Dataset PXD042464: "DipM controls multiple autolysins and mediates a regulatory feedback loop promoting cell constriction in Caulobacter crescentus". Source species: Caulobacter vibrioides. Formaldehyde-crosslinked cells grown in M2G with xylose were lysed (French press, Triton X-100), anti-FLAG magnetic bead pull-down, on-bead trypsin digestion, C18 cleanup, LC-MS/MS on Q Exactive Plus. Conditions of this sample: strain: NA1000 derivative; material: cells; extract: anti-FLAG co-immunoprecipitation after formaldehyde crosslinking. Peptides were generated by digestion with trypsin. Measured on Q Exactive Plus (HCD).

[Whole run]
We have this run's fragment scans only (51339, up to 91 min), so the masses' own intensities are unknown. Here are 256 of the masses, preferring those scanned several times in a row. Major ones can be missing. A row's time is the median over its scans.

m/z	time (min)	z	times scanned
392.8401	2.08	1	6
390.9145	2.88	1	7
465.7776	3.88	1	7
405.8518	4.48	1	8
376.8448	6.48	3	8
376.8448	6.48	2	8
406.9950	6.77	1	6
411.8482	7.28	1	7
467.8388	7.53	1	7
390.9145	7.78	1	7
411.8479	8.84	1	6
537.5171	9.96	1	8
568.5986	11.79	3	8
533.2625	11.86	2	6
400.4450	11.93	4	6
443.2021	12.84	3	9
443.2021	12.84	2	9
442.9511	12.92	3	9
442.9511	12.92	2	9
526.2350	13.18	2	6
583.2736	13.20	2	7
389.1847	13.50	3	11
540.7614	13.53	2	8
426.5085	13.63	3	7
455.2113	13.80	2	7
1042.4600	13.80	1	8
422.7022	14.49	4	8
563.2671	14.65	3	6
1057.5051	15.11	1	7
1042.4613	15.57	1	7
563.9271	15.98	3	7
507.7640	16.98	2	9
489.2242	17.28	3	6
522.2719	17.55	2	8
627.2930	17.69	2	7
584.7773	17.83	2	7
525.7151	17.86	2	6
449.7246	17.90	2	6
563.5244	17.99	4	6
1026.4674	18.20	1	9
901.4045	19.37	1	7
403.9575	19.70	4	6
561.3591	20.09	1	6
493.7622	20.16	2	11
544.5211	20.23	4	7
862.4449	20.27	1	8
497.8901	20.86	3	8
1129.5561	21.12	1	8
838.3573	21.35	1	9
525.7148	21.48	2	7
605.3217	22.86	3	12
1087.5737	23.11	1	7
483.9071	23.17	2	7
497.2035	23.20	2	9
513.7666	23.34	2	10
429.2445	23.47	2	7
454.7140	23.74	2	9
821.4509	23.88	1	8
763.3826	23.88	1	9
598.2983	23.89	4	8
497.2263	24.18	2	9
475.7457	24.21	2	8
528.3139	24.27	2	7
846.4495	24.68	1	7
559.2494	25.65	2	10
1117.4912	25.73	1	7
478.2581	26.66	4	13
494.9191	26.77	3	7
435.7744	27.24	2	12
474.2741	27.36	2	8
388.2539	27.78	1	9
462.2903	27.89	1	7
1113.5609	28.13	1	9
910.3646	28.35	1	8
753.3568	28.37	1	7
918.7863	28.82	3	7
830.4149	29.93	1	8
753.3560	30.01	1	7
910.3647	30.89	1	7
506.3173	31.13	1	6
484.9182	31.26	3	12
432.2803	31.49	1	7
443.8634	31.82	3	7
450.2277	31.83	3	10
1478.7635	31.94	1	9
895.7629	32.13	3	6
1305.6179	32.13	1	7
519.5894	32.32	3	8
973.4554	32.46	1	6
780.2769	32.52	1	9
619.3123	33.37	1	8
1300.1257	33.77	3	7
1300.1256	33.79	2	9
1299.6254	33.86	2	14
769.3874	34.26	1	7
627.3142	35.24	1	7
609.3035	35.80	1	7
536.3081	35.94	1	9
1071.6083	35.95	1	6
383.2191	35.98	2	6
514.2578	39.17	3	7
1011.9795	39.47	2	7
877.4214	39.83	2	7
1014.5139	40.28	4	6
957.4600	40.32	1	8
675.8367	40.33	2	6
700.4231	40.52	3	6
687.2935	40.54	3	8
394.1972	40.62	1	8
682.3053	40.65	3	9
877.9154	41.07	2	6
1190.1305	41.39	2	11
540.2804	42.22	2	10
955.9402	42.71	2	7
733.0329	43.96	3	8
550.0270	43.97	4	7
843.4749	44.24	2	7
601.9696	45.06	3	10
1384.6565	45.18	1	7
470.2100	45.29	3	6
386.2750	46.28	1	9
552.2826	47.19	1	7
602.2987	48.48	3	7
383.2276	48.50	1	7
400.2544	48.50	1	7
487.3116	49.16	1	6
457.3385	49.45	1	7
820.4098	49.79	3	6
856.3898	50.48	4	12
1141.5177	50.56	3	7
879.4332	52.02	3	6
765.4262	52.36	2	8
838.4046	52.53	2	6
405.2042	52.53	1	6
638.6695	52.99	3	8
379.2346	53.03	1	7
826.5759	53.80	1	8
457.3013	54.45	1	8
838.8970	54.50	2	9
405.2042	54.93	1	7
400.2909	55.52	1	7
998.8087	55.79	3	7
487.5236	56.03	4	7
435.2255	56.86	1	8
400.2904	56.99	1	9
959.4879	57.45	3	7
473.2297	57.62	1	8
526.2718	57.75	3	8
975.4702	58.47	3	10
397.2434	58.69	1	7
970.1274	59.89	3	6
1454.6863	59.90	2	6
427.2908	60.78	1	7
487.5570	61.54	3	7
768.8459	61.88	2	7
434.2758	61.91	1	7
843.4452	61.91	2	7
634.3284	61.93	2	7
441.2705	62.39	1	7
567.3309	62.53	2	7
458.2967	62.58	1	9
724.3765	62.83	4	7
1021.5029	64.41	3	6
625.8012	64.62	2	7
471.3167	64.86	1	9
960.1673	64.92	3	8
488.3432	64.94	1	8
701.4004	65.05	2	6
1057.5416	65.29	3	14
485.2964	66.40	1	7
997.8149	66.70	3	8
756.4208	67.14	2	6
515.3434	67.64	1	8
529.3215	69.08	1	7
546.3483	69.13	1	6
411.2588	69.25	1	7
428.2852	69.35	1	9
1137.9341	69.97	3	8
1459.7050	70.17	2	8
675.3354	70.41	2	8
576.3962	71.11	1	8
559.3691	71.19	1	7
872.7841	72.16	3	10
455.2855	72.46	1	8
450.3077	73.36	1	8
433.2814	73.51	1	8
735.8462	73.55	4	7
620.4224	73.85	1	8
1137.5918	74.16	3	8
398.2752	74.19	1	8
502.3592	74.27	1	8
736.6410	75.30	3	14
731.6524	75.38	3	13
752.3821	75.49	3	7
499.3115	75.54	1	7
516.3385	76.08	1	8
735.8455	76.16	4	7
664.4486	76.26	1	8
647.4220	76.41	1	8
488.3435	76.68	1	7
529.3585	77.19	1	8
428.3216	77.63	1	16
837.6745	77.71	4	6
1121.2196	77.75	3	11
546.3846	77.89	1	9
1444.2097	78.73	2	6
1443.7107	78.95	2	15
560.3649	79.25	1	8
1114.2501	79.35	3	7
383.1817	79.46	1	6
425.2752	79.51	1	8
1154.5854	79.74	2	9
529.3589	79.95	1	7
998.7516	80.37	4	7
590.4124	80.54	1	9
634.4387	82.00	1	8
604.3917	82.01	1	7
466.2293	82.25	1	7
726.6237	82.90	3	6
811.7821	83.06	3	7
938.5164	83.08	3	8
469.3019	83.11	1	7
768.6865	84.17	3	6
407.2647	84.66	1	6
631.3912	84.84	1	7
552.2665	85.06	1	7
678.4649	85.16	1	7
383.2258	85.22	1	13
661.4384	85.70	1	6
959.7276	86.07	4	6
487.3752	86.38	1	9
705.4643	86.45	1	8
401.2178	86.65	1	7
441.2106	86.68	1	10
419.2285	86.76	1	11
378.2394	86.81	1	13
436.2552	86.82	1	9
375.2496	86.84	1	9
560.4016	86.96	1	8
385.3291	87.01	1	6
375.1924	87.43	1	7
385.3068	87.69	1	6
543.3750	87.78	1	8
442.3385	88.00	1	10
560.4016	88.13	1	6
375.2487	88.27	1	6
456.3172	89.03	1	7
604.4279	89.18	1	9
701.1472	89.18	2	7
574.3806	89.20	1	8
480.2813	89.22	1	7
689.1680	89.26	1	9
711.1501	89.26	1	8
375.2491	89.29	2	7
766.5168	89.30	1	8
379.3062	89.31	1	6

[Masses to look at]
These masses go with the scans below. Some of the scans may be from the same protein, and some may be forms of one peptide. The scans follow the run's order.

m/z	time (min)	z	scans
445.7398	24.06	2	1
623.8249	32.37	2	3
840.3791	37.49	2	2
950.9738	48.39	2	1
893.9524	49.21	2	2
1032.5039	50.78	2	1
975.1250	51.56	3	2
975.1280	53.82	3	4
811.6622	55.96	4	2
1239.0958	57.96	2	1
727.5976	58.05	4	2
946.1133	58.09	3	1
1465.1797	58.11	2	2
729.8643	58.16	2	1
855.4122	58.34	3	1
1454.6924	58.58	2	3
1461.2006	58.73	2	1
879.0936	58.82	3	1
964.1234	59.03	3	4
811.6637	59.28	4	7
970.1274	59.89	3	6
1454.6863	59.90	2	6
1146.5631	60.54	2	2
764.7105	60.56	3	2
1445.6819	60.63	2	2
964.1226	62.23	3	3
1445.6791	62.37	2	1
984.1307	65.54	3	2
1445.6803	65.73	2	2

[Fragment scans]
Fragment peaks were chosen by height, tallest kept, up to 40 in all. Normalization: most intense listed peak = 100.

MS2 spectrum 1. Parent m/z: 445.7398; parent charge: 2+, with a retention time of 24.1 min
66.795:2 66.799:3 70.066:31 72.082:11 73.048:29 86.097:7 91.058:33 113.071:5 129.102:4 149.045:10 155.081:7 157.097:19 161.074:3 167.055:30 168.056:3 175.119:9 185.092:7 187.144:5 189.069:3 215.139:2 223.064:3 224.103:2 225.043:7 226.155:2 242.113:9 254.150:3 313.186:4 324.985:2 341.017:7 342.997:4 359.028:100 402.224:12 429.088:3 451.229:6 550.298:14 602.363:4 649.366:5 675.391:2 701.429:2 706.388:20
Fragment assignments: {"Imm-P": 70.066, "y6": 706.388, "a2": 157.097, "y4": 550.298, "y7++": 402.224, "Imm-V": 72.082, "b3": 242.113, "y1": 175.119, "b2": 185.092, "y3": 451.229, "y5": 649.366, "int. PGV": 254.150, "b3-H2O": 224.103}
Leading candidate: SPGVVFER, probability 0.99

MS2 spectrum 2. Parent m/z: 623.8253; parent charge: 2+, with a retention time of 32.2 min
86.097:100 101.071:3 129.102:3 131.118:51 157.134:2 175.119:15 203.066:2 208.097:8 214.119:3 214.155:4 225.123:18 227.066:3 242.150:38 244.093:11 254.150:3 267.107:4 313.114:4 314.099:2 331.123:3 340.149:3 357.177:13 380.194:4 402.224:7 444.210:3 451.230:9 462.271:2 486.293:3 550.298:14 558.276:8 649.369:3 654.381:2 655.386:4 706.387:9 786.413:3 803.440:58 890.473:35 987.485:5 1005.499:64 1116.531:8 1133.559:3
Against scan 1, this peptide measures about 356.17 Da heavier. Recurring here: that scan's y1, y3, y4, y5, y6 and y7++.
Fragment assignments: {"Imm-L/I": 86.097, "y9": 1005.499, "y7": 803.440, "b2": 242.150, "y8": 890.473, "b2-NH3": 225.123, "y1": 175.119, "y4": 550.298, "b3": 357.177, "int. QD": 244.093, "y3": 451.230, "y6": 706.387, "y10-H2O++": 558.276, "y10-NH3": 1116.531, "y7++": 402.224, "y9-H2O": 987.485, "int. QDS-H2O": 313.114, "a2": 214.155, "int. QDS": 331.123, "Imm-Q": 101.071, "y7-NH3": 786.413, "b4": 444.210, "b3-NH3": 340.149, "y5": 649.369, "y10": 1133.559, "int. PGV": 254.150, "int. DS": 203.066}
Leading candidate: LQDSPGVVFER, probability 0.99

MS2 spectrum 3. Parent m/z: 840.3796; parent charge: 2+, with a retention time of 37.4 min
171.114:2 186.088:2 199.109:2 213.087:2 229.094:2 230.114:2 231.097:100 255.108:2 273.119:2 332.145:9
Fragment assignments: {"y2": 231.097, "y3": 332.145, "int. NN": 229.094, "int. ASA": 230.114, "b3": 273.119, "y2-H2O": 213.087, "int. TP": 199.109, "b3-H2O": 255.108, "int. TP-CO": 171.114, "b2": 186.088}
Leading candidate: ANSASANDLYNNLTPD, probability 0.90

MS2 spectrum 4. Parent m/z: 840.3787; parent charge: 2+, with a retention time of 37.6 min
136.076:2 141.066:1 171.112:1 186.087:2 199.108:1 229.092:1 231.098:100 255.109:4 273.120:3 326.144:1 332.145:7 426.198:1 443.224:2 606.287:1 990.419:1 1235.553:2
The same precursor as scan 3 and at about the same time. The peaks in common include scan 3's b2, b3, y2 and y3.
Fragment assignments: {"y2": 231.098, "y3": 332.145, "b3-H2O": 255.109, "b3": 273.120, "b2": 186.087, "Imm-Y": 136.076, "int. NNLT": 443.224, "b10-NH3": 990.419, "b4-H2O": 326.144, "int. TP-CO": 171.112, "int. TP": 199.108, "int. NN": 229.092}
Leading candidate: ANSASANDLYNNLTPD, probability 0.90

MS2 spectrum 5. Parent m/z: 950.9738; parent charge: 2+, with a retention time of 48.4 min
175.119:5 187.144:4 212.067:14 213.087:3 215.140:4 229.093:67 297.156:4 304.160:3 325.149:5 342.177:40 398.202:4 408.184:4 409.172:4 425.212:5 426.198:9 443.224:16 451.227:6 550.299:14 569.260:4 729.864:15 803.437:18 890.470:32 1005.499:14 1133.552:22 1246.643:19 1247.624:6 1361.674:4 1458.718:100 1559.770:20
Against scan 2, this peptide measures about 654.30 Da heavier. Shared peaks include that scan's y1, y3, y4, y7, y8, y9 and y10.
Fragment assignments: {"y13": 1458.718, "b2": 229.093, "b3": 342.177, "y8": 890.470, "y10": 1133.552, "y14": 1559.770, "y11": 1246.643, "y7": 803.437, "b4": 443.224, "y13++": 729.864, "b2-NH3": 212.067, "y9": 1005.499, "y4": 550.299, "b4-NH3": 426.198, "y3": 451.227, "b3-NH3": 325.149, "b4-H2O": 425.212, "y1": 175.119, "int. LT": 215.140, "int. PDLQD": 569.260, "y12": 1361.674, "int. LT-CO": 187.144, "y2": 304.160, "int. PD": 213.087}
Leading candidate: NNLTPDLQDSPGVVFER, probability 0.99

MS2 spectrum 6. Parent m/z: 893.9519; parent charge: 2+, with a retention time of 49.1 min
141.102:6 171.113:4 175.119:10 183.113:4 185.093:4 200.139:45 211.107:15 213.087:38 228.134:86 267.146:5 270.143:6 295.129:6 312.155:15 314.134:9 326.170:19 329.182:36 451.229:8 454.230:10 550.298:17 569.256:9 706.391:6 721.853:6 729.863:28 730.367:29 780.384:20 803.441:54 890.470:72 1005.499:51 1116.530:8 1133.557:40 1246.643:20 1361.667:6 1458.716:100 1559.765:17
Relative to scan 5, this peptide measures about 114.04 Da lighter. The peaks in common include scan 5's y8, y9, y10, y11, y12, y13, y13++ and y14. Shifted by that mass: scan 5's b3 to 228.134 (b2 here), b4 to 329.182 (b3 here).
Fragment assignments: {"y13": 1458.716, "b2": 228.134, "y8": 890.470, "y7": 803.441, "y9": 1005.499, "a2": 200.139, "y10": 1133.557, "int. PD": 213.087, "b3": 329.182, "y13++ isotope": 730.367, "y13++": 729.863, "y11": 1246.643, "y14++": 780.384, "int. PDL": 326.170, "y4": 550.298, "y14": 1559.765, "b2-NH3": 211.107, "b3-NH3": 312.155, "y1": 175.119, "int. PDLQ": 454.230, "int. PDLQD": 569.256, "int. TPD": 314.134, "y3": 451.229, "y10-NH3": 1116.530, "y6": 706.391, "y12": 1361.667, "int. SP": 185.093}
Leading candidate: NLTPDLQDSPGVVFER, probability 0.99

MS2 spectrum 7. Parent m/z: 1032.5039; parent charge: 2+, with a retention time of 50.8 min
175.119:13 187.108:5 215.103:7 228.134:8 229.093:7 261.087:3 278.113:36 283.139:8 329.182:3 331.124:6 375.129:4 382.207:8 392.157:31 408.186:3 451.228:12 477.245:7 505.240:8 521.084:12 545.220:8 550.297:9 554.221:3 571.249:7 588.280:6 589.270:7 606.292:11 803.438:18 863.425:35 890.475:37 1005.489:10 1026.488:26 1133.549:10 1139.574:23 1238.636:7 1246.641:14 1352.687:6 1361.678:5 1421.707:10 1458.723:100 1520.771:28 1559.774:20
Relative to scan 5, this peptide measures about 163.06 Da heavier. Shared peaks include scan 5's y7, y8, y9, y10, y11, y12, y13 and y14. Shifted by that mass: that scan's b2 to 392.157 (b3 here), b3 to 505.240 (b4 here), b4 to 606.292 (b5 here).
Fragment assignments: {"y13": 1458.723, "y8": 890.475, "b2": 278.113, "b3": 392.157, "y14": 1559.774, "y7": 803.438, "y11": 1246.641, "y1": 175.119, "y3": 451.228, "b5": 606.292, "y9": 1005.489, "y10": 1133.549, "y4": 550.297, "int. NL": 228.134, "b4": 505.240, "a4": 477.245, "int. NN": 229.093, "b5-H2O": 588.280, "int. QDS": 331.124, "y12": 1361.678, "b3-NH3": 375.129, "int. NLT": 329.182, "b2-NH3": 261.087}
Leading candidate: YNNLTPDLQDSPGVVFER, probability 0.99

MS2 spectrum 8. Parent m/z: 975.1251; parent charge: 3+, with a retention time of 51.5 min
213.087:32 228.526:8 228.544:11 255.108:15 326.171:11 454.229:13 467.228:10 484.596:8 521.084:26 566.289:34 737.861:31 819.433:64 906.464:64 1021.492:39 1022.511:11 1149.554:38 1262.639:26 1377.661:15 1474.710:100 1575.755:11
Fragment assignments: nothing assigned
Leading candidate: unidentified

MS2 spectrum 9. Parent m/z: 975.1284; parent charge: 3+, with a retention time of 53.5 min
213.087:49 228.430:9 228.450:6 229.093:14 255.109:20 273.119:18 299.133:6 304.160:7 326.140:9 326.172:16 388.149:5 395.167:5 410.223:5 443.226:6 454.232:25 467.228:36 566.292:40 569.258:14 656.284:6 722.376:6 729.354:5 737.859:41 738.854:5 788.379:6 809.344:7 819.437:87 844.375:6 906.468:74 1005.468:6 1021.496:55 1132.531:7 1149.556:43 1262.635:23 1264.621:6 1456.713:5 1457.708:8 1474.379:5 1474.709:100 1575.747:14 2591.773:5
Fragment assignments: nothing assigned
Leading candidate: no peptide assigned

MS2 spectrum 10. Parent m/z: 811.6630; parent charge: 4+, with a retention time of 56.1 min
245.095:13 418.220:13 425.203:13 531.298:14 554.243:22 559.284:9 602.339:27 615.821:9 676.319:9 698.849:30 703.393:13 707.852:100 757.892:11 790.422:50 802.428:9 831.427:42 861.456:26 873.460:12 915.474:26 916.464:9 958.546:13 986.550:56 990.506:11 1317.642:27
Fragment assignments: nothing assigned
Leading candidate: none found

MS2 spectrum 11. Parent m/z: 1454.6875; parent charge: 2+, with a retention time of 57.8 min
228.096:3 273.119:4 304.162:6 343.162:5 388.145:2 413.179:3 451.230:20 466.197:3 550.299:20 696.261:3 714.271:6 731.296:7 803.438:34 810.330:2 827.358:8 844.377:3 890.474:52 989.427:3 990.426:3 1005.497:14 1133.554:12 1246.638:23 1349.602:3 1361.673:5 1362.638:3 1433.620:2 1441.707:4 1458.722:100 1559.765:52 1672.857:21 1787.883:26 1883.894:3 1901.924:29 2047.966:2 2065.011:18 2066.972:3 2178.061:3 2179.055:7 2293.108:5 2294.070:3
Against scan 7, the neutral mass is about 844.37 Da heavier. Shared peaks include scan 7's y7, y8, y9, y10, y11, y12, y13 and y14. Moved by the same mass: that scan's b4 to 1349.602 (b13 here).
Fragment assignments: {"y13": 1458.722, "y14": 1559.765, "y8": 890.474, "y7": 803.438, "y17": 1901.924, "y16": 1787.883, "y11": 1246.638, "y15": 1672.857, "y4": 550.299, "y3": 451.230, "y18": 2065.011, "y9": 1005.497, "y10": 1133.554, "b9-NH3": 827.358, "b8": 731.296, "y19 isotope": 2179.055, "y2": 304.162, "b8-NH3": 714.271, "int. NDL": 343.162, "y12": 1361.673, "y20": 2293.108, "b3": 273.119, "y13-NH3": 1441.707, "b10-NH3": 990.426, "b10-H2O": 989.427, "b5-H2O": 413.179, "b9": 844.377, "b13": 1349.602, "y19": 2178.061, "y17-H2O": 1883.894, "int. SAND": 388.145, "y18-NH3": 2047.966, "b14-NH3": 1433.620}
Leading candidate: ANSASANDLYNN[+0.9840]LTPDLQDSPGVVFER, probability 0.95

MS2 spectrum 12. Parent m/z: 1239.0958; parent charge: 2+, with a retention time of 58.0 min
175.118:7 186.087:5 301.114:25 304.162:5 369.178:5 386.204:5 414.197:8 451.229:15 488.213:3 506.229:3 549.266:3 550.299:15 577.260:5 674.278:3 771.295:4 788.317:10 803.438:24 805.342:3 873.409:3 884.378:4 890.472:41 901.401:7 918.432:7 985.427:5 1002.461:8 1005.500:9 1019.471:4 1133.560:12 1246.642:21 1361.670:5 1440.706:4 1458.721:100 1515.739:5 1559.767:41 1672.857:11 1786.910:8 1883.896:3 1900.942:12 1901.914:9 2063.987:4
Against scan 7, this peptide measures about 413.18 Da heavier. Recurring here: that scan's y7, y8, y9, y10, y11, y12, y13 and y14. Shifted by that mass: scan 7's b3 to 805.342 (b7 here), b4 to 918.432 (b8 here), b5 to 1019.471 (b9 here).
Fragment assignments: {"y13": 1458.721, "y8": 890.472, "y14": 1559.767, "b3": 301.114, "y7": 803.438, "y11": 1246.642, "y4": 550.299, "y3": 451.229, "y17": 1900.942, "y10": 1133.560, "y15": 1672.857, "b7-NH3": 788.317, "y9": 1005.500, "y16": 1786.910, "b9-NH3": 1002.461, "b4": 414.197, "b8": 918.432, "y1": 175.118, "b8-NH3": 901.401, "b5": 577.260, "y12": 1361.670, "b2": 186.087, "a4": 386.204, "y2": 304.162, "y13-H2O": 1440.706, "y18": 2063.987, "b9": 1019.471, "b7": 805.342, "y17-NH3": 1883.896, "b6-NH3": 674.278, "a5": 549.266}
Leading candidate: ANDLYNNLTPDLQDSPGVVFER, probability 0.99

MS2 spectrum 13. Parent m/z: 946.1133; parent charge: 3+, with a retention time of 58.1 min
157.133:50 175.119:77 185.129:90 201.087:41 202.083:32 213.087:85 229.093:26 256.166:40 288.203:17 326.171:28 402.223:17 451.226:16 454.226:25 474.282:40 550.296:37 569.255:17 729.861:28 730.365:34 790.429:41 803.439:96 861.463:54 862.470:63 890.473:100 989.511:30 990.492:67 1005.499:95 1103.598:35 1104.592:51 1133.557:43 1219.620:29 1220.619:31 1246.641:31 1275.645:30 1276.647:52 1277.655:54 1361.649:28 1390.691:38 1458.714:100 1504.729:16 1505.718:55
Relative to scan 12, this peptide measures about 359.14 Da heavier. Recurring here: scan 12's y3, y4, y7, y8, y9, y10, y11 and y13.
Fragment assignments: {"y8": 890.473, "y13": 1458.714, "y7": 803.439, "y9": 1005.499, "y1": 175.119, "y10": 1133.557, "int. GVV": 256.166, "y4": 550.296, "y13++ isotope": 730.365, "b2": 202.083, "y11": 1246.641, "int. PDL": 326.171, "y13++": 729.861, "int. PDLQ": 454.226, "y7++": 402.223, "int. PDLQD": 569.255, "y3": 451.226}
Leading candidate: NSASANDLYNNLTPDLQDSPGVVFER, probability 0.90

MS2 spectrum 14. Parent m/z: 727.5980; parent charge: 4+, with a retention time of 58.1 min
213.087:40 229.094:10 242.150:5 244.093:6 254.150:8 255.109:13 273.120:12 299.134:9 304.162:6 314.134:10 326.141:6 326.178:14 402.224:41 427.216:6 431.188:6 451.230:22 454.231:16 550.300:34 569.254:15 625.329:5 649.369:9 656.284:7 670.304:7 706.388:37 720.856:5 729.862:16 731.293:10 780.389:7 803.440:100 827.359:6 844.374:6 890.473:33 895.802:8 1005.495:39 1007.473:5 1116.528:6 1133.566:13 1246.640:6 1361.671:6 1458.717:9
Compared with scan 11, the neutral mass is about 1.00 Da lighter. Recurring here: scan 11's y4, y7, y8, y9, y10, y11, y12 and y13.
Fragment assignments: {"y7": 803.440, "y7++": 402.224, "int. PD": 213.087, "y9": 1005.495, "y6": 706.388, "y4": 550.300, "y8": 890.473, "y3": 451.230, "int. PDLQ": 454.231, "y13++": 729.862, "int. PDLQD": 569.254, "b3-H2O": 255.109, "y10": 1133.566, "b3": 273.120, "int. NN": 229.094, "int. TPD": 314.134, "b8": 731.293, "y13": 1458.717, "y5": 649.369, "int. PGV": 254.150, "int. PDLQDS": 656.284, "y14++": 780.389, "b4-H2O": 326.141, "y11": 1246.640, "int. QD": 244.093, "b9": 844.374, "y10-NH3": 1116.528, "int. LTPD": 427.216, "y12": 1361.671, "y2": 304.162, "b9-NH3": 827.359, "b5": 431.188, "y13-H2O++": 720.856, "int. LQ": 242.150}
Leading candidate: ANSASANDLYNNLTPDLQDSPGVVFER, probability 0.99

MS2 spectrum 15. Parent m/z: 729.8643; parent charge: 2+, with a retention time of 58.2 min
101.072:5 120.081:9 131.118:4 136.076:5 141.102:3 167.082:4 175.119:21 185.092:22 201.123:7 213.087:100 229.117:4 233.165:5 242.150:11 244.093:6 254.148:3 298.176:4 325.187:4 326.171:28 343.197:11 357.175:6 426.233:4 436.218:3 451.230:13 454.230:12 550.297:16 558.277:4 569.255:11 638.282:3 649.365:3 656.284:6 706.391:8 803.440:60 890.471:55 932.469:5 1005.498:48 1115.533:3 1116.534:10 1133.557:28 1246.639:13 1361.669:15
Compared with scan 2, this peptide measures about 212.08 Da heavier. Shared peaks include scan 2's y3, y4, y5, y6, y7, y8, y9 and y10. Shifted by that mass: that scan's b2 to 454.230 (b4 here), b3 to 569.255 (b5 here), b4 to 656.284 (b6 here).
Fragment assignments: {"b2": 213.087, "y7": 803.440, "y8": 890.471, "y9": 1005.498, "y10": 1133.557, "b3": 326.171, "a2": 185.092, "y1": 175.119, "y4": 550.297, "y12": 1361.669, "y3": 451.230, "y11": 1246.639, "b4": 454.230, "b5": 569.255, "int. LQ": 242.150, "y10-NH3": 1116.534, "Imm-F": 120.081, "y6": 706.391, "int. DL-CO": 201.123, "int. QD": 244.093, "int. DLQ": 357.175, "b6": 656.284, "Imm-Q": 101.072, "a3": 298.176, "a4": 426.233, "int. DL": 229.117, "y10-H2O++": 558.277, "b4-H2O": 436.218, "b6-H2O": 638.282, "y5": 649.365, "int. PGV": 254.148}
Leading candidate: PDLQDSPGVVFER, probability 0.99

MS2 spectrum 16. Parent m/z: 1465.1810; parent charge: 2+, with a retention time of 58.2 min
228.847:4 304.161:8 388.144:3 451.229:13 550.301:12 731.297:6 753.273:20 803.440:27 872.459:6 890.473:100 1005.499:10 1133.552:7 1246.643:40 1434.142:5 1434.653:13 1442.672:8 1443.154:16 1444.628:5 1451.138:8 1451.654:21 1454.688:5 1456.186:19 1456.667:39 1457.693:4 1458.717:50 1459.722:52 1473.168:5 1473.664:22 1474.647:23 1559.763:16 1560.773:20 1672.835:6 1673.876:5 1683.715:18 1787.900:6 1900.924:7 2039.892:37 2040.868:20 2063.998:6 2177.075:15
Against scan 14, the neutral mass is about 21.98 Da heavier. Shared peaks include scan 14's y3, y4, y7, y8, y9, y10, y11 and y13. Moved by the same mass: that scan's b8 to 753.273.
Fragment assignments: {"y8": 890.473, "y13 isotope": 1459.722, "y13": 1458.717, "y11": 1246.643, "precursor-NH3++": 1456.667, "b19": 2039.892, "y7": 803.440, "b8": 753.273, "y14 isotope": 1560.773, "precursor-H2O++": 1456.186, "b16": 1683.715, "y14": 1559.763, "y19": 2177.075, "y3": 451.229, "y4": 550.301, "y9": 1005.499, "y2": 304.161, "y10": 1133.552, "y17": 1900.924, "y15": 1672.835, "y8-H2O": 872.459, "y18": 2063.998}
Leading candidate: ANSASANDLYNNLTPDLQDSPGVVFER with a sodium ion in place of a proton (+21.982 Da); the site is not settled, probability 0.90

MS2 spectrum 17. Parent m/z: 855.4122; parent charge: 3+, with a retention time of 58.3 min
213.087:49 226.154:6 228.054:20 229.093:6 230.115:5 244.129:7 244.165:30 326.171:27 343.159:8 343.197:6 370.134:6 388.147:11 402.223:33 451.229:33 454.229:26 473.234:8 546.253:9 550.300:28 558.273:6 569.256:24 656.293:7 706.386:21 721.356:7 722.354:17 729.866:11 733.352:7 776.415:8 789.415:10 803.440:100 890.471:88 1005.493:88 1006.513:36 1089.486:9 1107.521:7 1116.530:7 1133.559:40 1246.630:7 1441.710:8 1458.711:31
Against scan 12, this peptide measures about 87.04 Da heavier. Shared peaks include scan 12's y3, y4, y7, y8, y9, y10, y11 and y13. Shifted by that mass: that scan's b3 to 388.147 (b4 here).
Fragment assignments: {"y7": 803.440, "y9": 1005.493, "y8": 890.471, "int. PD": 213.087, "y10": 1133.559, "y7++": 402.223, "y3": 451.229, "y13": 1458.711, "y4": 550.300, "int. PDL": 326.171, "int. PDLQ": 454.229, "int. PDLQD": 569.256, "y6": 706.386, "b4": 388.147, "y13++": 729.866, "b10-NH3": 1089.486, "y13-NH3": 1441.710, "int. NDL": 343.159, "y11": 1246.630, "y13-NH3++": 721.356, "y10-NH3": 1116.530, "int. NN": 229.093, "b4-H2O": 370.134, "y10-H2O++": 558.273}
Leading candidate: SANDLYNNLTPDLQDSPGVVFER, probability 0.90

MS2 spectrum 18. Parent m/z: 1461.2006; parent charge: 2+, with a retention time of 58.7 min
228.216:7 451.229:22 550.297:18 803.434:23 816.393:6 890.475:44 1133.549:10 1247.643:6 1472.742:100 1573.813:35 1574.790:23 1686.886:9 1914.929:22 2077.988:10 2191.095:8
Fragment assignments: nothing assigned
Leading candidate: unassigned

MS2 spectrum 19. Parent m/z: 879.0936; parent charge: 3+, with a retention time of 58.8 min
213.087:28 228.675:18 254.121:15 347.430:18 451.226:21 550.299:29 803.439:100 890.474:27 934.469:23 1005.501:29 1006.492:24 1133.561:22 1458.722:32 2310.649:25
Compared with scan 17, this peptide measures about 71.04 Da heavier. Recurring here: that scan's y3, y4, y7, y8, y9, y10 and y13.
Fragment assignments: {"y7": 803.439, "y13": 1458.722, "y9": 1005.501, "y4": 550.299, "int. PD": 213.087, "y8": 890.474, "y10": 1133.561, "y3": 451.226}
Leading candidate: ASANDLYNNLTPDLQDSPGVVFER, probability 0.90

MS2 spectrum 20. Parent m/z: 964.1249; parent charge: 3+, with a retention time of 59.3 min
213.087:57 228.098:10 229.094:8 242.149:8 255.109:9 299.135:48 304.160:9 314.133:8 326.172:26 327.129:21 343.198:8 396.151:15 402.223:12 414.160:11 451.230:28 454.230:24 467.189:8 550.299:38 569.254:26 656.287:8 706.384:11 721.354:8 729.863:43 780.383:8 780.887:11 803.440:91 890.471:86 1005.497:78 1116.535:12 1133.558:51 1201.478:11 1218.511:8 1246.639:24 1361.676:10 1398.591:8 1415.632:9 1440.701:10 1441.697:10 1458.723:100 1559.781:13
Against scan 14, this peptide measures about 17.01 Da lighter. Shared peaks include scan 14's y8, y9, y10, y11, y12, y13, y13++ and y14++.
Fragment assignments: {"y13": 1458.723, "y7": 803.440, "y8": 890.471, "y9": 1005.497, "int. PD": 213.087, "y10": 1133.558, "a4": 299.135, "y13++": 729.863, "y4": 550.299, "y3": 451.230, "int. PDL": 326.172, "int. PDLQD": 569.254, "int. PDLQ": 454.230, "y11": 1246.639, "b4": 327.129, "b5-H2O": 396.151, "y14": 1559.781, "y10-NH3": 1116.535, "y7++": 402.223, "y6": 706.384, "b12-NH3": 1201.478, "y14++ isotope": 780.887, "b5": 414.160, "y12": 1361.676, "y13-NH3": 1441.697, "y13-H2O": 1440.701, "a3": 228.098, "y2": 304.160, "int. NN": 229.094, "y13-NH3++": 721.354, "b6-H2O": 467.189, "int. TPD": 314.133, "y14++": 780.383, "b12": 1218.511, "int. LQ": 242.149, "int. PDLQDS": 656.287}
Leading candidate: AN[-17.0265]SASANDLYNNLTPDLQDSPGVVFER, probability 0.60

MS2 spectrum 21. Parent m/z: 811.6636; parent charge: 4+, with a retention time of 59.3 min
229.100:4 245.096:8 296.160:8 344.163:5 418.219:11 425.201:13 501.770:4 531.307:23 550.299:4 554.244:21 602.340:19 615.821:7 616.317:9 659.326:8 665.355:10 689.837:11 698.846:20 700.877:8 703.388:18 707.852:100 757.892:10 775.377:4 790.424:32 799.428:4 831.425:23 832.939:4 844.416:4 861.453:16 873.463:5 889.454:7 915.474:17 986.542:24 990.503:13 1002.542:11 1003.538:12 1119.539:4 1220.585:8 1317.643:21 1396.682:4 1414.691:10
Fragment assignments: nothing assigned
Leading candidate: unidentified

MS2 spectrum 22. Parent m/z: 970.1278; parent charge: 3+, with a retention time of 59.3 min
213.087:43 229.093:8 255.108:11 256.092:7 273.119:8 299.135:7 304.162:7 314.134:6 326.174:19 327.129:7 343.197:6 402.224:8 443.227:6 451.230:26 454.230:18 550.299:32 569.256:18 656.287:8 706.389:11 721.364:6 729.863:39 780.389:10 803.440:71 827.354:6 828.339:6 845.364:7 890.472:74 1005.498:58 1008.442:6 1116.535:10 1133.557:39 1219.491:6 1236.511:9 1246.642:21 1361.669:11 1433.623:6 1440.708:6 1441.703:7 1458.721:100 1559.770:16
Same neutral mass as scan 11, in a different charge state. A modification may sit on another residue here, which would move the fragments between the two sites. Recurring here: scan 11's y7, y8, y9, y10, y11, y12, y13 and y14.
Fragment assignments: {"y13": 1458.721, "y8": 890.472, "y7": 803.440, "y9": 1005.498, "int. PD": 213.087, "y13++": 729.863, "y10": 1133.557, "y4": 550.299, "y3": 451.230, "y11": 1246.642, "int. PDLQ": 454.230, "int. PDLQD": 569.256, "y14": 1559.770, "y6": 706.389, "y12": 1361.669, "b3-H2O": 255.108, "y10-NH3": 1116.535, "y14++": 780.389, "b12": 1236.511, "int. PDLQDS": 656.287, "b3": 273.119, "int. NN": 229.093, "y7++": 402.224, "y13-NH3": 1441.703, "y2": 304.162, "b4-NH3": 327.129, "b9": 845.364, "b3-NH3": 256.092, "int. TPD": 314.134, "y13-H2O": 1440.708, "b9-H2O": 827.354, "b14-NH3": 1433.623, "b12-NH3": 1219.491, "b9-NH3": 828.339, "int. NNLT": 443.227}
Leading candidate: ANSASAN[+0.9840]DLYNNLTPDLQDSPGVVFER, probability 0.65; alternatively AN[+0.9840]SASANDLYNNLTPDLQDSPGVVFER, probability 0.20
The doubt is over which residue is modified.

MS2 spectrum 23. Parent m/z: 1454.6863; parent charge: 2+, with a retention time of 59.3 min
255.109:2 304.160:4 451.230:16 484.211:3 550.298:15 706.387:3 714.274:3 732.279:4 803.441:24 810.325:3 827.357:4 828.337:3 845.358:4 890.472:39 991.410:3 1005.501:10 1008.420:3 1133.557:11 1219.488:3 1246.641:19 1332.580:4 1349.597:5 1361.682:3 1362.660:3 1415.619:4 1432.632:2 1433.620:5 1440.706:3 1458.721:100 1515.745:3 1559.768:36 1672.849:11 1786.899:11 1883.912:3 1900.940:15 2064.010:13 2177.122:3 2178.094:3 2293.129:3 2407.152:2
Same precursor as scan 11. A modification may sit on another residue here, which would move the fragments between the two sites. The peaks in common include that scan's y7, y8, y9, y10, y11, y13, y14 and y15.
Fragment assignments: {"y13": 1458.721, "y8": 890.472, "y14": 1559.768, "y7": 803.441, "y11": 1246.641, "y3": 451.230, "y17": 1900.940, "y4": 550.298, "y18": 2064.010, "y15": 1672.849, "y10": 1133.557, "y16": 1786.899, "y9": 1005.501, "b13": 1349.597, "b14-NH3": 1433.620, "b8": 732.279, "y2": 304.160, "b9": 845.358, "b9-H2O": 827.357, "b13-NH3": 1332.580, "b9-NH3": 828.337, "y17-NH3": 1883.912, "b12-NH3": 1219.488, "y13-H2O": 1440.706, "b8-H2O": 714.274, "y6": 706.387, "b10": 1008.420, "b6-H2O": 484.211, "b3-H2O": 255.109, "b14-H2O": 1432.632, "y21": 2407.152}
Leading candidate: ANSASAN[+0.9840]DLYNNLTPDLQDSPGVVFER, probability 0.95

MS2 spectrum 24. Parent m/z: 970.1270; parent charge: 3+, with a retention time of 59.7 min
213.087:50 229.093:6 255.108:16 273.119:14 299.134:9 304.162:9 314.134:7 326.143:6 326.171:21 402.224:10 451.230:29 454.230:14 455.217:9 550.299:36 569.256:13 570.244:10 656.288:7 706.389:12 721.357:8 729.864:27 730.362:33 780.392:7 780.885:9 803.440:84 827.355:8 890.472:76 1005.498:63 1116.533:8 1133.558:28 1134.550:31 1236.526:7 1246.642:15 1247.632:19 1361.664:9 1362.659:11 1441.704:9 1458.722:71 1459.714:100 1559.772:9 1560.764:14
Fragment assignments: {"y13 isotope": 1459.714, "y7": 803.440, "y8": 890.472, "y13": 1458.722, "y9": 1005.498, "int. PD": 213.087, "y4": 550.299, "y13++ isotope": 730.362, "y3": 451.230, "y10": 1133.558, "y13++": 729.864, "int. PDL": 326.171, "b3-H2O": 255.108, "y11": 1246.642, "b3": 273.119, "int. PDLQ": 454.230, "y14 isotope": 1560.764, "int. PDLQD": 569.256, "y6": 706.389, "y12 isotope": 1362.659, "y7++": 402.224, "y2": 304.162, "y12": 1361.664, "y14": 1559.772, "y13-NH3": 1441.704, "y10-NH3": 1116.533, "b9-H2O": 827.355, "y13-NH3++": 721.357, "int. PDLQDS": 656.288, "int. TPD": 314.134, "y14++": 780.392, "b4-H2O": 326.143, "int. NN": 229.093}
Leading candidate: ANSASAN[+0.9840]DLYNNLTPDLQDSPGVVFER, probability 0.45; alternatively ANSASANDLYN[+0.9840]NLTPDLQDSPGVVFER, probability 0.20; alternatively ANSASANDLYNN[+0.9840]LTPDLQDSPGVVFER, probability 0.20
The doubt is over which residue is modified.

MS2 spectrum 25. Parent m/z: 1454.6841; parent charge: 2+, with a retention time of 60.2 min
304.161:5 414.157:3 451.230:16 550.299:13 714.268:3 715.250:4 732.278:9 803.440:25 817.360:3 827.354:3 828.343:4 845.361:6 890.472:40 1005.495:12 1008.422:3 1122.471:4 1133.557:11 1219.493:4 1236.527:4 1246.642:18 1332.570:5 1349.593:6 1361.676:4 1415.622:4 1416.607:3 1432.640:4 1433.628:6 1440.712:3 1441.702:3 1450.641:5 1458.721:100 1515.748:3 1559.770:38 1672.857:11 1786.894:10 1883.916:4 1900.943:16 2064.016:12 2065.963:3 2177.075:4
The same precursor as scan 23. A modification may sit on another residue here, which would move the fragments between the two sites. The peaks in common include that scan's y10, y11, y13, y14, y15, y16, y17 and y18.
Fragment assignments: {"y13": 1458.721, "y8": 890.472, "y14": 1559.770, "y7": 803.440, "y11": 1246.642, "y3": 451.230, "y17": 1900.943, "y4": 550.299, "y18": 2064.016, "y9": 1005.495, "y15": 1672.857, "y10": 1133.557, "y16": 1786.894, "b8": 732.278, "b13": 1349.593, "b9": 845.361, "b14-NH3": 1433.628, "y2": 304.161, "b14": 1450.641, "b13-NH3": 1332.570, "y19": 2177.075, "y12": 1361.676, "b14-H2O": 1432.640, "y17-NH3": 1883.916, "b12-NH3": 1219.493, "b9-NH3": 828.343, "b11": 1122.471, "b8-NH3": 715.250, "b8-H2O": 714.268, "b10": 1008.422, "y13-NH3": 1441.702, "y13-H2O": 1440.712, "b5-H2O": 414.157, "b9-H2O": 827.354}
Leading candidate: AN[+0.9840]SASANDLYNNLTPDLQDSPGVVFER, probability 0.85; alternatively ANSASAN[+0.9840]DLYNNLTPDLQDSPGVVFER, probability 0.05
The doubt is over which residue is modified.

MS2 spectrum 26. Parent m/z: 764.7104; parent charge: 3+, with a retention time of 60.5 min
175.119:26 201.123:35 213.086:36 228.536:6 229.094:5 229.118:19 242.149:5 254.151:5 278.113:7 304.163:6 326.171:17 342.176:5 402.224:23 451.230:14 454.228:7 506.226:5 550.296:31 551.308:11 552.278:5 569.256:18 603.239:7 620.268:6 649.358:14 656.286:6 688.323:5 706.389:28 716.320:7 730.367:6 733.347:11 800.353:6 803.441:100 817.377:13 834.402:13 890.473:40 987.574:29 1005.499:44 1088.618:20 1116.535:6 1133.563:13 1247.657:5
Against scan 12, this peptide measures about 185.07 Da lighter. Shared peaks include that scan's y1, y2, y3, y4, y7, y8, y9 and y10. Moved by the same mass: that scan's b7 to 620.268 (b5 here), b8 to 733.347 (b6 here), b9 to 834.402 (b7 here).
Fragment assignments: {"y7": 803.441, "y9": 1005.499, "y8": 890.473, "int. PD": 213.086, "a2": 201.123, "y4": 550.296, "y6": 706.389, "y1": 175.119, "y7++": 402.224, "b2": 229.118, "int. PDLQD": 569.256, "int. PDL": 326.171, "y3": 451.230, "y10": 1133.563, "b7-NH3": 817.377, "b7": 834.402, "b6": 733.347, "b5-NH3": 603.239, "b6-NH3": 716.320, "int. PDLQ": 454.228, "int. YN": 278.113, "y10-NH3": 1116.535, "b5": 620.268, "int. PDLQDS": 656.286, "y2": 304.163, "int. NNL": 342.176, "int. LQ": 242.149, "int. PGV": 254.151, "int. NN": 229.094, "b4": 506.226}
Leading candidate: DLYNNLTPDLQDSPGVVFER, probability 0.99

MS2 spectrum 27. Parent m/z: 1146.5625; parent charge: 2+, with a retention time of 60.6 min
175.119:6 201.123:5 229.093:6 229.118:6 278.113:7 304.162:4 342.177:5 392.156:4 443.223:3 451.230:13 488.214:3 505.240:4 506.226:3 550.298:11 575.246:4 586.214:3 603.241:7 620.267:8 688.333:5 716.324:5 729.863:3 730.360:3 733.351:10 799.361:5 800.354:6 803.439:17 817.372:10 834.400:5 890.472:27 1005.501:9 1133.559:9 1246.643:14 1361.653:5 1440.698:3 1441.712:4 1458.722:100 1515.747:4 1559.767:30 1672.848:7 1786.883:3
The same neutral mass as scan 26, in a different charge state and at about the same time. The peaks in common include scan 26's y1, y2, y3, y4, y7, y8, y9 and y10.
Fragment assignments: {"y13": 1458.722, "y14": 1559.767, "y8": 890.472, "y7": 803.439, "y11": 1246.643, "y3": 451.230, "y4": 550.298, "b6": 733.351, "b7-NH3": 817.372, "y10": 1133.559, "y9": 1005.501, "b5": 620.267, "b5-NH3": 603.241, "y15": 1672.848, "int. YN": 278.113, "y1": 175.119, "int. NN": 229.093, "b2": 229.118, "b6-NH3": 716.324, "int. NNL": 342.177, "a2": 201.123, "b7": 834.400, "int. LYNN": 505.240, "y13-H2O isotope": 1441.712, "int. YNN": 392.156, "y2": 304.162, "y13++ isotope": 730.360, "y13-H2O": 1440.698, "y16": 1786.883, "b4-H2O": 488.214, "y13++": 729.863, "b4": 506.226, "int. NNLT": 443.223}
Leading candidate: DLYNNLTPDLQDSPGVVFER, probability 0.99

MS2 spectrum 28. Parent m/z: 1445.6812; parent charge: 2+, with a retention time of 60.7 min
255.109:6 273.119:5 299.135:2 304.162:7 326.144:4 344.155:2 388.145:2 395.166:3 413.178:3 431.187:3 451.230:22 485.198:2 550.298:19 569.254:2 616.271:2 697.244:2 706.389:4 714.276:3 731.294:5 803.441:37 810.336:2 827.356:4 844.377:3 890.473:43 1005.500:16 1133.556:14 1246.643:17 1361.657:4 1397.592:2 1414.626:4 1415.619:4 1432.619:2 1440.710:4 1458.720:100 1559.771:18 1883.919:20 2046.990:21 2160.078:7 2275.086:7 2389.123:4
Fragment assignments: {"y13": 1458.720, "y8": 890.473, "y7": 803.441, "y3": 451.230, "y18": 2046.990, "y17": 1883.919, "y4": 550.298, "y14": 1559.771, "y11": 1246.643, "y9": 1005.500, "y10": 1133.556, "y19": 2160.078, "y20": 2275.086, "y2": 304.162, "b3-H2O": 255.109, "b3": 273.119, "b8": 731.294, "b9-NH3": 827.356, "b4-H2O": 326.144, "b14-NH3": 1415.619, "y6": 706.389, "y21": 2389.123, "y13-H2O": 1440.710, "y12": 1361.657, "b14-H2O": 1414.626, "b5-H2O": 413.178, "b5": 431.187, "b9": 844.377, "b8-NH3": 714.276, "int. PDLQD": 569.254, "b4": 344.155, "b6-NH3": 485.198, "int. SAND": 388.145, "b7": 616.271}
Leading candidate: ANSASANDLYN[-17.0265]NLTPDLQDSPGVVFER, probability 0.35; alternatively ANSASANDLYNN[-17.0265]LTPDLQDSPGVVFER, probability 0.35
The doubt is over which residue is modified.

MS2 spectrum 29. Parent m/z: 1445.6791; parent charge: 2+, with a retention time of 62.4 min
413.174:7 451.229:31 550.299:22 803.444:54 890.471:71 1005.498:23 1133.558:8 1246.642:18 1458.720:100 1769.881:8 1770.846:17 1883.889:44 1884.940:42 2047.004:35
Fragment assignments: {"y13": 1458.720, "y8": 890.471, "y7": 803.444, "y3": 451.229, "y9": 1005.498, "y4": 550.299, "y11": 1246.642, "y16": 1769.881, "y10": 1133.558, "b5-H2O": 413.174}
Leading candidate: ANSASANDLYNN[-17.0265]LTPDLQDSPGVVFER, probability 0.25; alternatively ANSASANDLYN[-17.0265]NLTPDLQDSPGVVFER, probability 0.10
The doubt is over which residue is modified.

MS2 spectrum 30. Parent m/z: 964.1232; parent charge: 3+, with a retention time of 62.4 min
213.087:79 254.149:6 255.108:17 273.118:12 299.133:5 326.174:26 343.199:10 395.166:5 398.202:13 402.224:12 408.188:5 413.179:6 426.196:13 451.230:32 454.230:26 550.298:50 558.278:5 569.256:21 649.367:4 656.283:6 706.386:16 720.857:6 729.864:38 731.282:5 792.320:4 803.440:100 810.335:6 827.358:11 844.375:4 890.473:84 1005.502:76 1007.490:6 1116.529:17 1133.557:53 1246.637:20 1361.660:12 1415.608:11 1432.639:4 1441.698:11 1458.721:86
Fragment assignments: nothing assigned
Leading candidate: no peptide assigned

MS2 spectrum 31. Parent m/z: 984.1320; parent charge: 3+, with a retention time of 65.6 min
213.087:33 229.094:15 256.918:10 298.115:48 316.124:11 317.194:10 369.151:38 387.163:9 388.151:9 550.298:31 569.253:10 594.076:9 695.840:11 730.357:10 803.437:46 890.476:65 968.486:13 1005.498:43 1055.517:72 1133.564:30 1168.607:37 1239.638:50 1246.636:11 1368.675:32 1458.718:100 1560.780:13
Fragment assignments: {"y13": 1458.718, "y8": 890.476, "b3-H2O": 298.115, "y7": 803.437, "y9": 1005.498, "b4-H2O": 369.151, "int. PD": 213.087, "y4": 550.298, "y10": 1133.564, "b2": 229.094, "y11": 1246.636, "b3": 316.124, "int. PDLQD": 569.253, "b4": 387.163}
Leading candidate: [+43.0058]-ANSASANDLYNNLTPDLQDSPGVVFER, probability 0.40

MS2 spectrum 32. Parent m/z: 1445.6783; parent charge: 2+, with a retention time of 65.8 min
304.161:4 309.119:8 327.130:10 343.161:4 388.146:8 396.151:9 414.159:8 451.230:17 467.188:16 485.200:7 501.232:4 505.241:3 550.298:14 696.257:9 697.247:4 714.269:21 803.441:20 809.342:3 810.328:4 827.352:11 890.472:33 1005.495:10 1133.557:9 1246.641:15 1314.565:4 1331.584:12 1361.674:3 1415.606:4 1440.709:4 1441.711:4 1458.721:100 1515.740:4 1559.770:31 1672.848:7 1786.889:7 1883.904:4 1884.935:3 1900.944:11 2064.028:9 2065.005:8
Relative to scan 14, this peptide measures about 17.02 Da lighter. The peaks in common include scan 14's y4, y7, y8, y9, y10, y11, y12 and y13. Moved by the same mass: scan 14's b5 to 414.159, b8 to 714.269, b9 to 827.352.
Fragment assignments: {"y13": 1458.721, "y8": 890.472, "y14": 1559.770, "b8": 714.269, "y7": 803.441, "y3": 451.230, "b6-H2O": 467.188, "y11": 1246.641, "y4": 550.298, "b13": 1331.584, "y17": 1900.944, "b9": 827.352, "b4": 327.130, "y9": 1005.495, "b5-H2O": 396.151, "y10": 1133.557, "b8-H2O": 696.257, "int. SAND": 388.146, "b5": 414.159, "b4-H2O": 309.119, "b6": 485.200, "y16": 1786.889, "y15": 1672.848, "b9-NH3": 810.328, "b8-NH3": 697.247, "b13-NH3": 1314.565, "y13-H2O isotope": 1441.711, "y13-H2O": 1440.709, "int. NDL": 343.161, "y2": 304.161, "b14-NH3": 1415.606, "y17-NH3": 1883.904, "y12": 1361.674, "int. LYNN": 505.241, "b9-H2O": 809.342}
Leading candidate: AN[-17.0265]SASANDLYNNLTPDLQDSPGVVFER, probability 0.70

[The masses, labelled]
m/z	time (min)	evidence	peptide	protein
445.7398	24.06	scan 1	SPGVVFER	sdpA
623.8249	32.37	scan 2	LQDSPGVVFER	sdpA
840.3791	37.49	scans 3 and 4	ANSASANDLYNNLTPD	sdpA
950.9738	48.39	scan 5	NNLTPDLQDSPGVVFER	sdpA
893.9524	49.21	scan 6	NLTPDLQDSPGVVFER	sdpA
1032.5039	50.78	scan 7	YNNLTPDLQDSPGVVFER	sdpA
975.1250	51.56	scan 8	no label	-
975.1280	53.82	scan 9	no label	-
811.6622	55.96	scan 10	no label	-
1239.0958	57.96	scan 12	ANDLYNNLTPDLQDSPGVVFER	sdpA
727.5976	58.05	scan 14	ANSASANDLYNNLTPDLQDSPGVVFER	sdpA
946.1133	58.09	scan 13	NSASANDLYNNLTPDLQDSPGVVFER	sdpA
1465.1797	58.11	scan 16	ANSASANDLYNNLTPDLQDSPGVVFER, carrying a sodium ion in place of a proton (+21.982 Da) at an undetermined site	sdpA
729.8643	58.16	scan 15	PDLQDSPGVVFER	sdpA
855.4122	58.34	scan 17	SANDLYNNLTPDLQDSPGVVFER	sdpA
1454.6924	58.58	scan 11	ANSASANDLYNN[+0.9840]LTPDLQDSPGVVFER	sdpA
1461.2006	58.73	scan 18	no label	-
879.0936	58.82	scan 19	ASANDLYNNLTPDLQDSPGVVFER	sdpA
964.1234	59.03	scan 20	AN[-17.0265]SASANDLYNNLTPDLQDSPGVVFER (uncertain)	sdpA, if the peptide is right
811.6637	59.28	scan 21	no label	-
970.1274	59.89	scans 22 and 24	ANSASAN[+0.9840]DLYNNLTPDLQDSPGVVFER (site uncertain)	sdpA
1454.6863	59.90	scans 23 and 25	ANSASAN[+0.9840]DLYNNLTPDLQDSPGVVFER	sdpA
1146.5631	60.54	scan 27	DLYNNLTPDLQDSPGVVFER	sdpA
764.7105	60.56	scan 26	DLYNNLTPDLQDSPGVVFER	sdpA
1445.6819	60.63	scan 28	ANSASANDLYN[-17.0265]NLTPDLQDSPGVVFER (only a guess)	sdpA, if the peptide is right
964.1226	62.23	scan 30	no label	-
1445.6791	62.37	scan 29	ANSASANDLYNN[-17.0265]LTPDLQDSPGVVFER (only a guess)	sdpA, if the peptide is right
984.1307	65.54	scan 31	[+43.0058]-ANSASANDLYNNLTPDLQDSPGVVFER (only a guess)	sdpA, if the peptide is right
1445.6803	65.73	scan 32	AN[-17.0265]SASANDLYNNLTPDLQDSPGVVFER (uncertain)	sdpA, if the peptide is right

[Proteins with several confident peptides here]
- Scans 1, 2, 3, 4, 5, 6, 7, 11, 12, 13, 14, 15, 16, 17, 19, 22, 23, 24, 25, 26 and 27: 13 peptides of Soluble lytic murein transglycosylase SdpA (sdpA, A0A0H3C7P1). These scans cover residues 245-271 of its 699 residues. Scans 20, 28, 29, 31 and 32 may belong here too.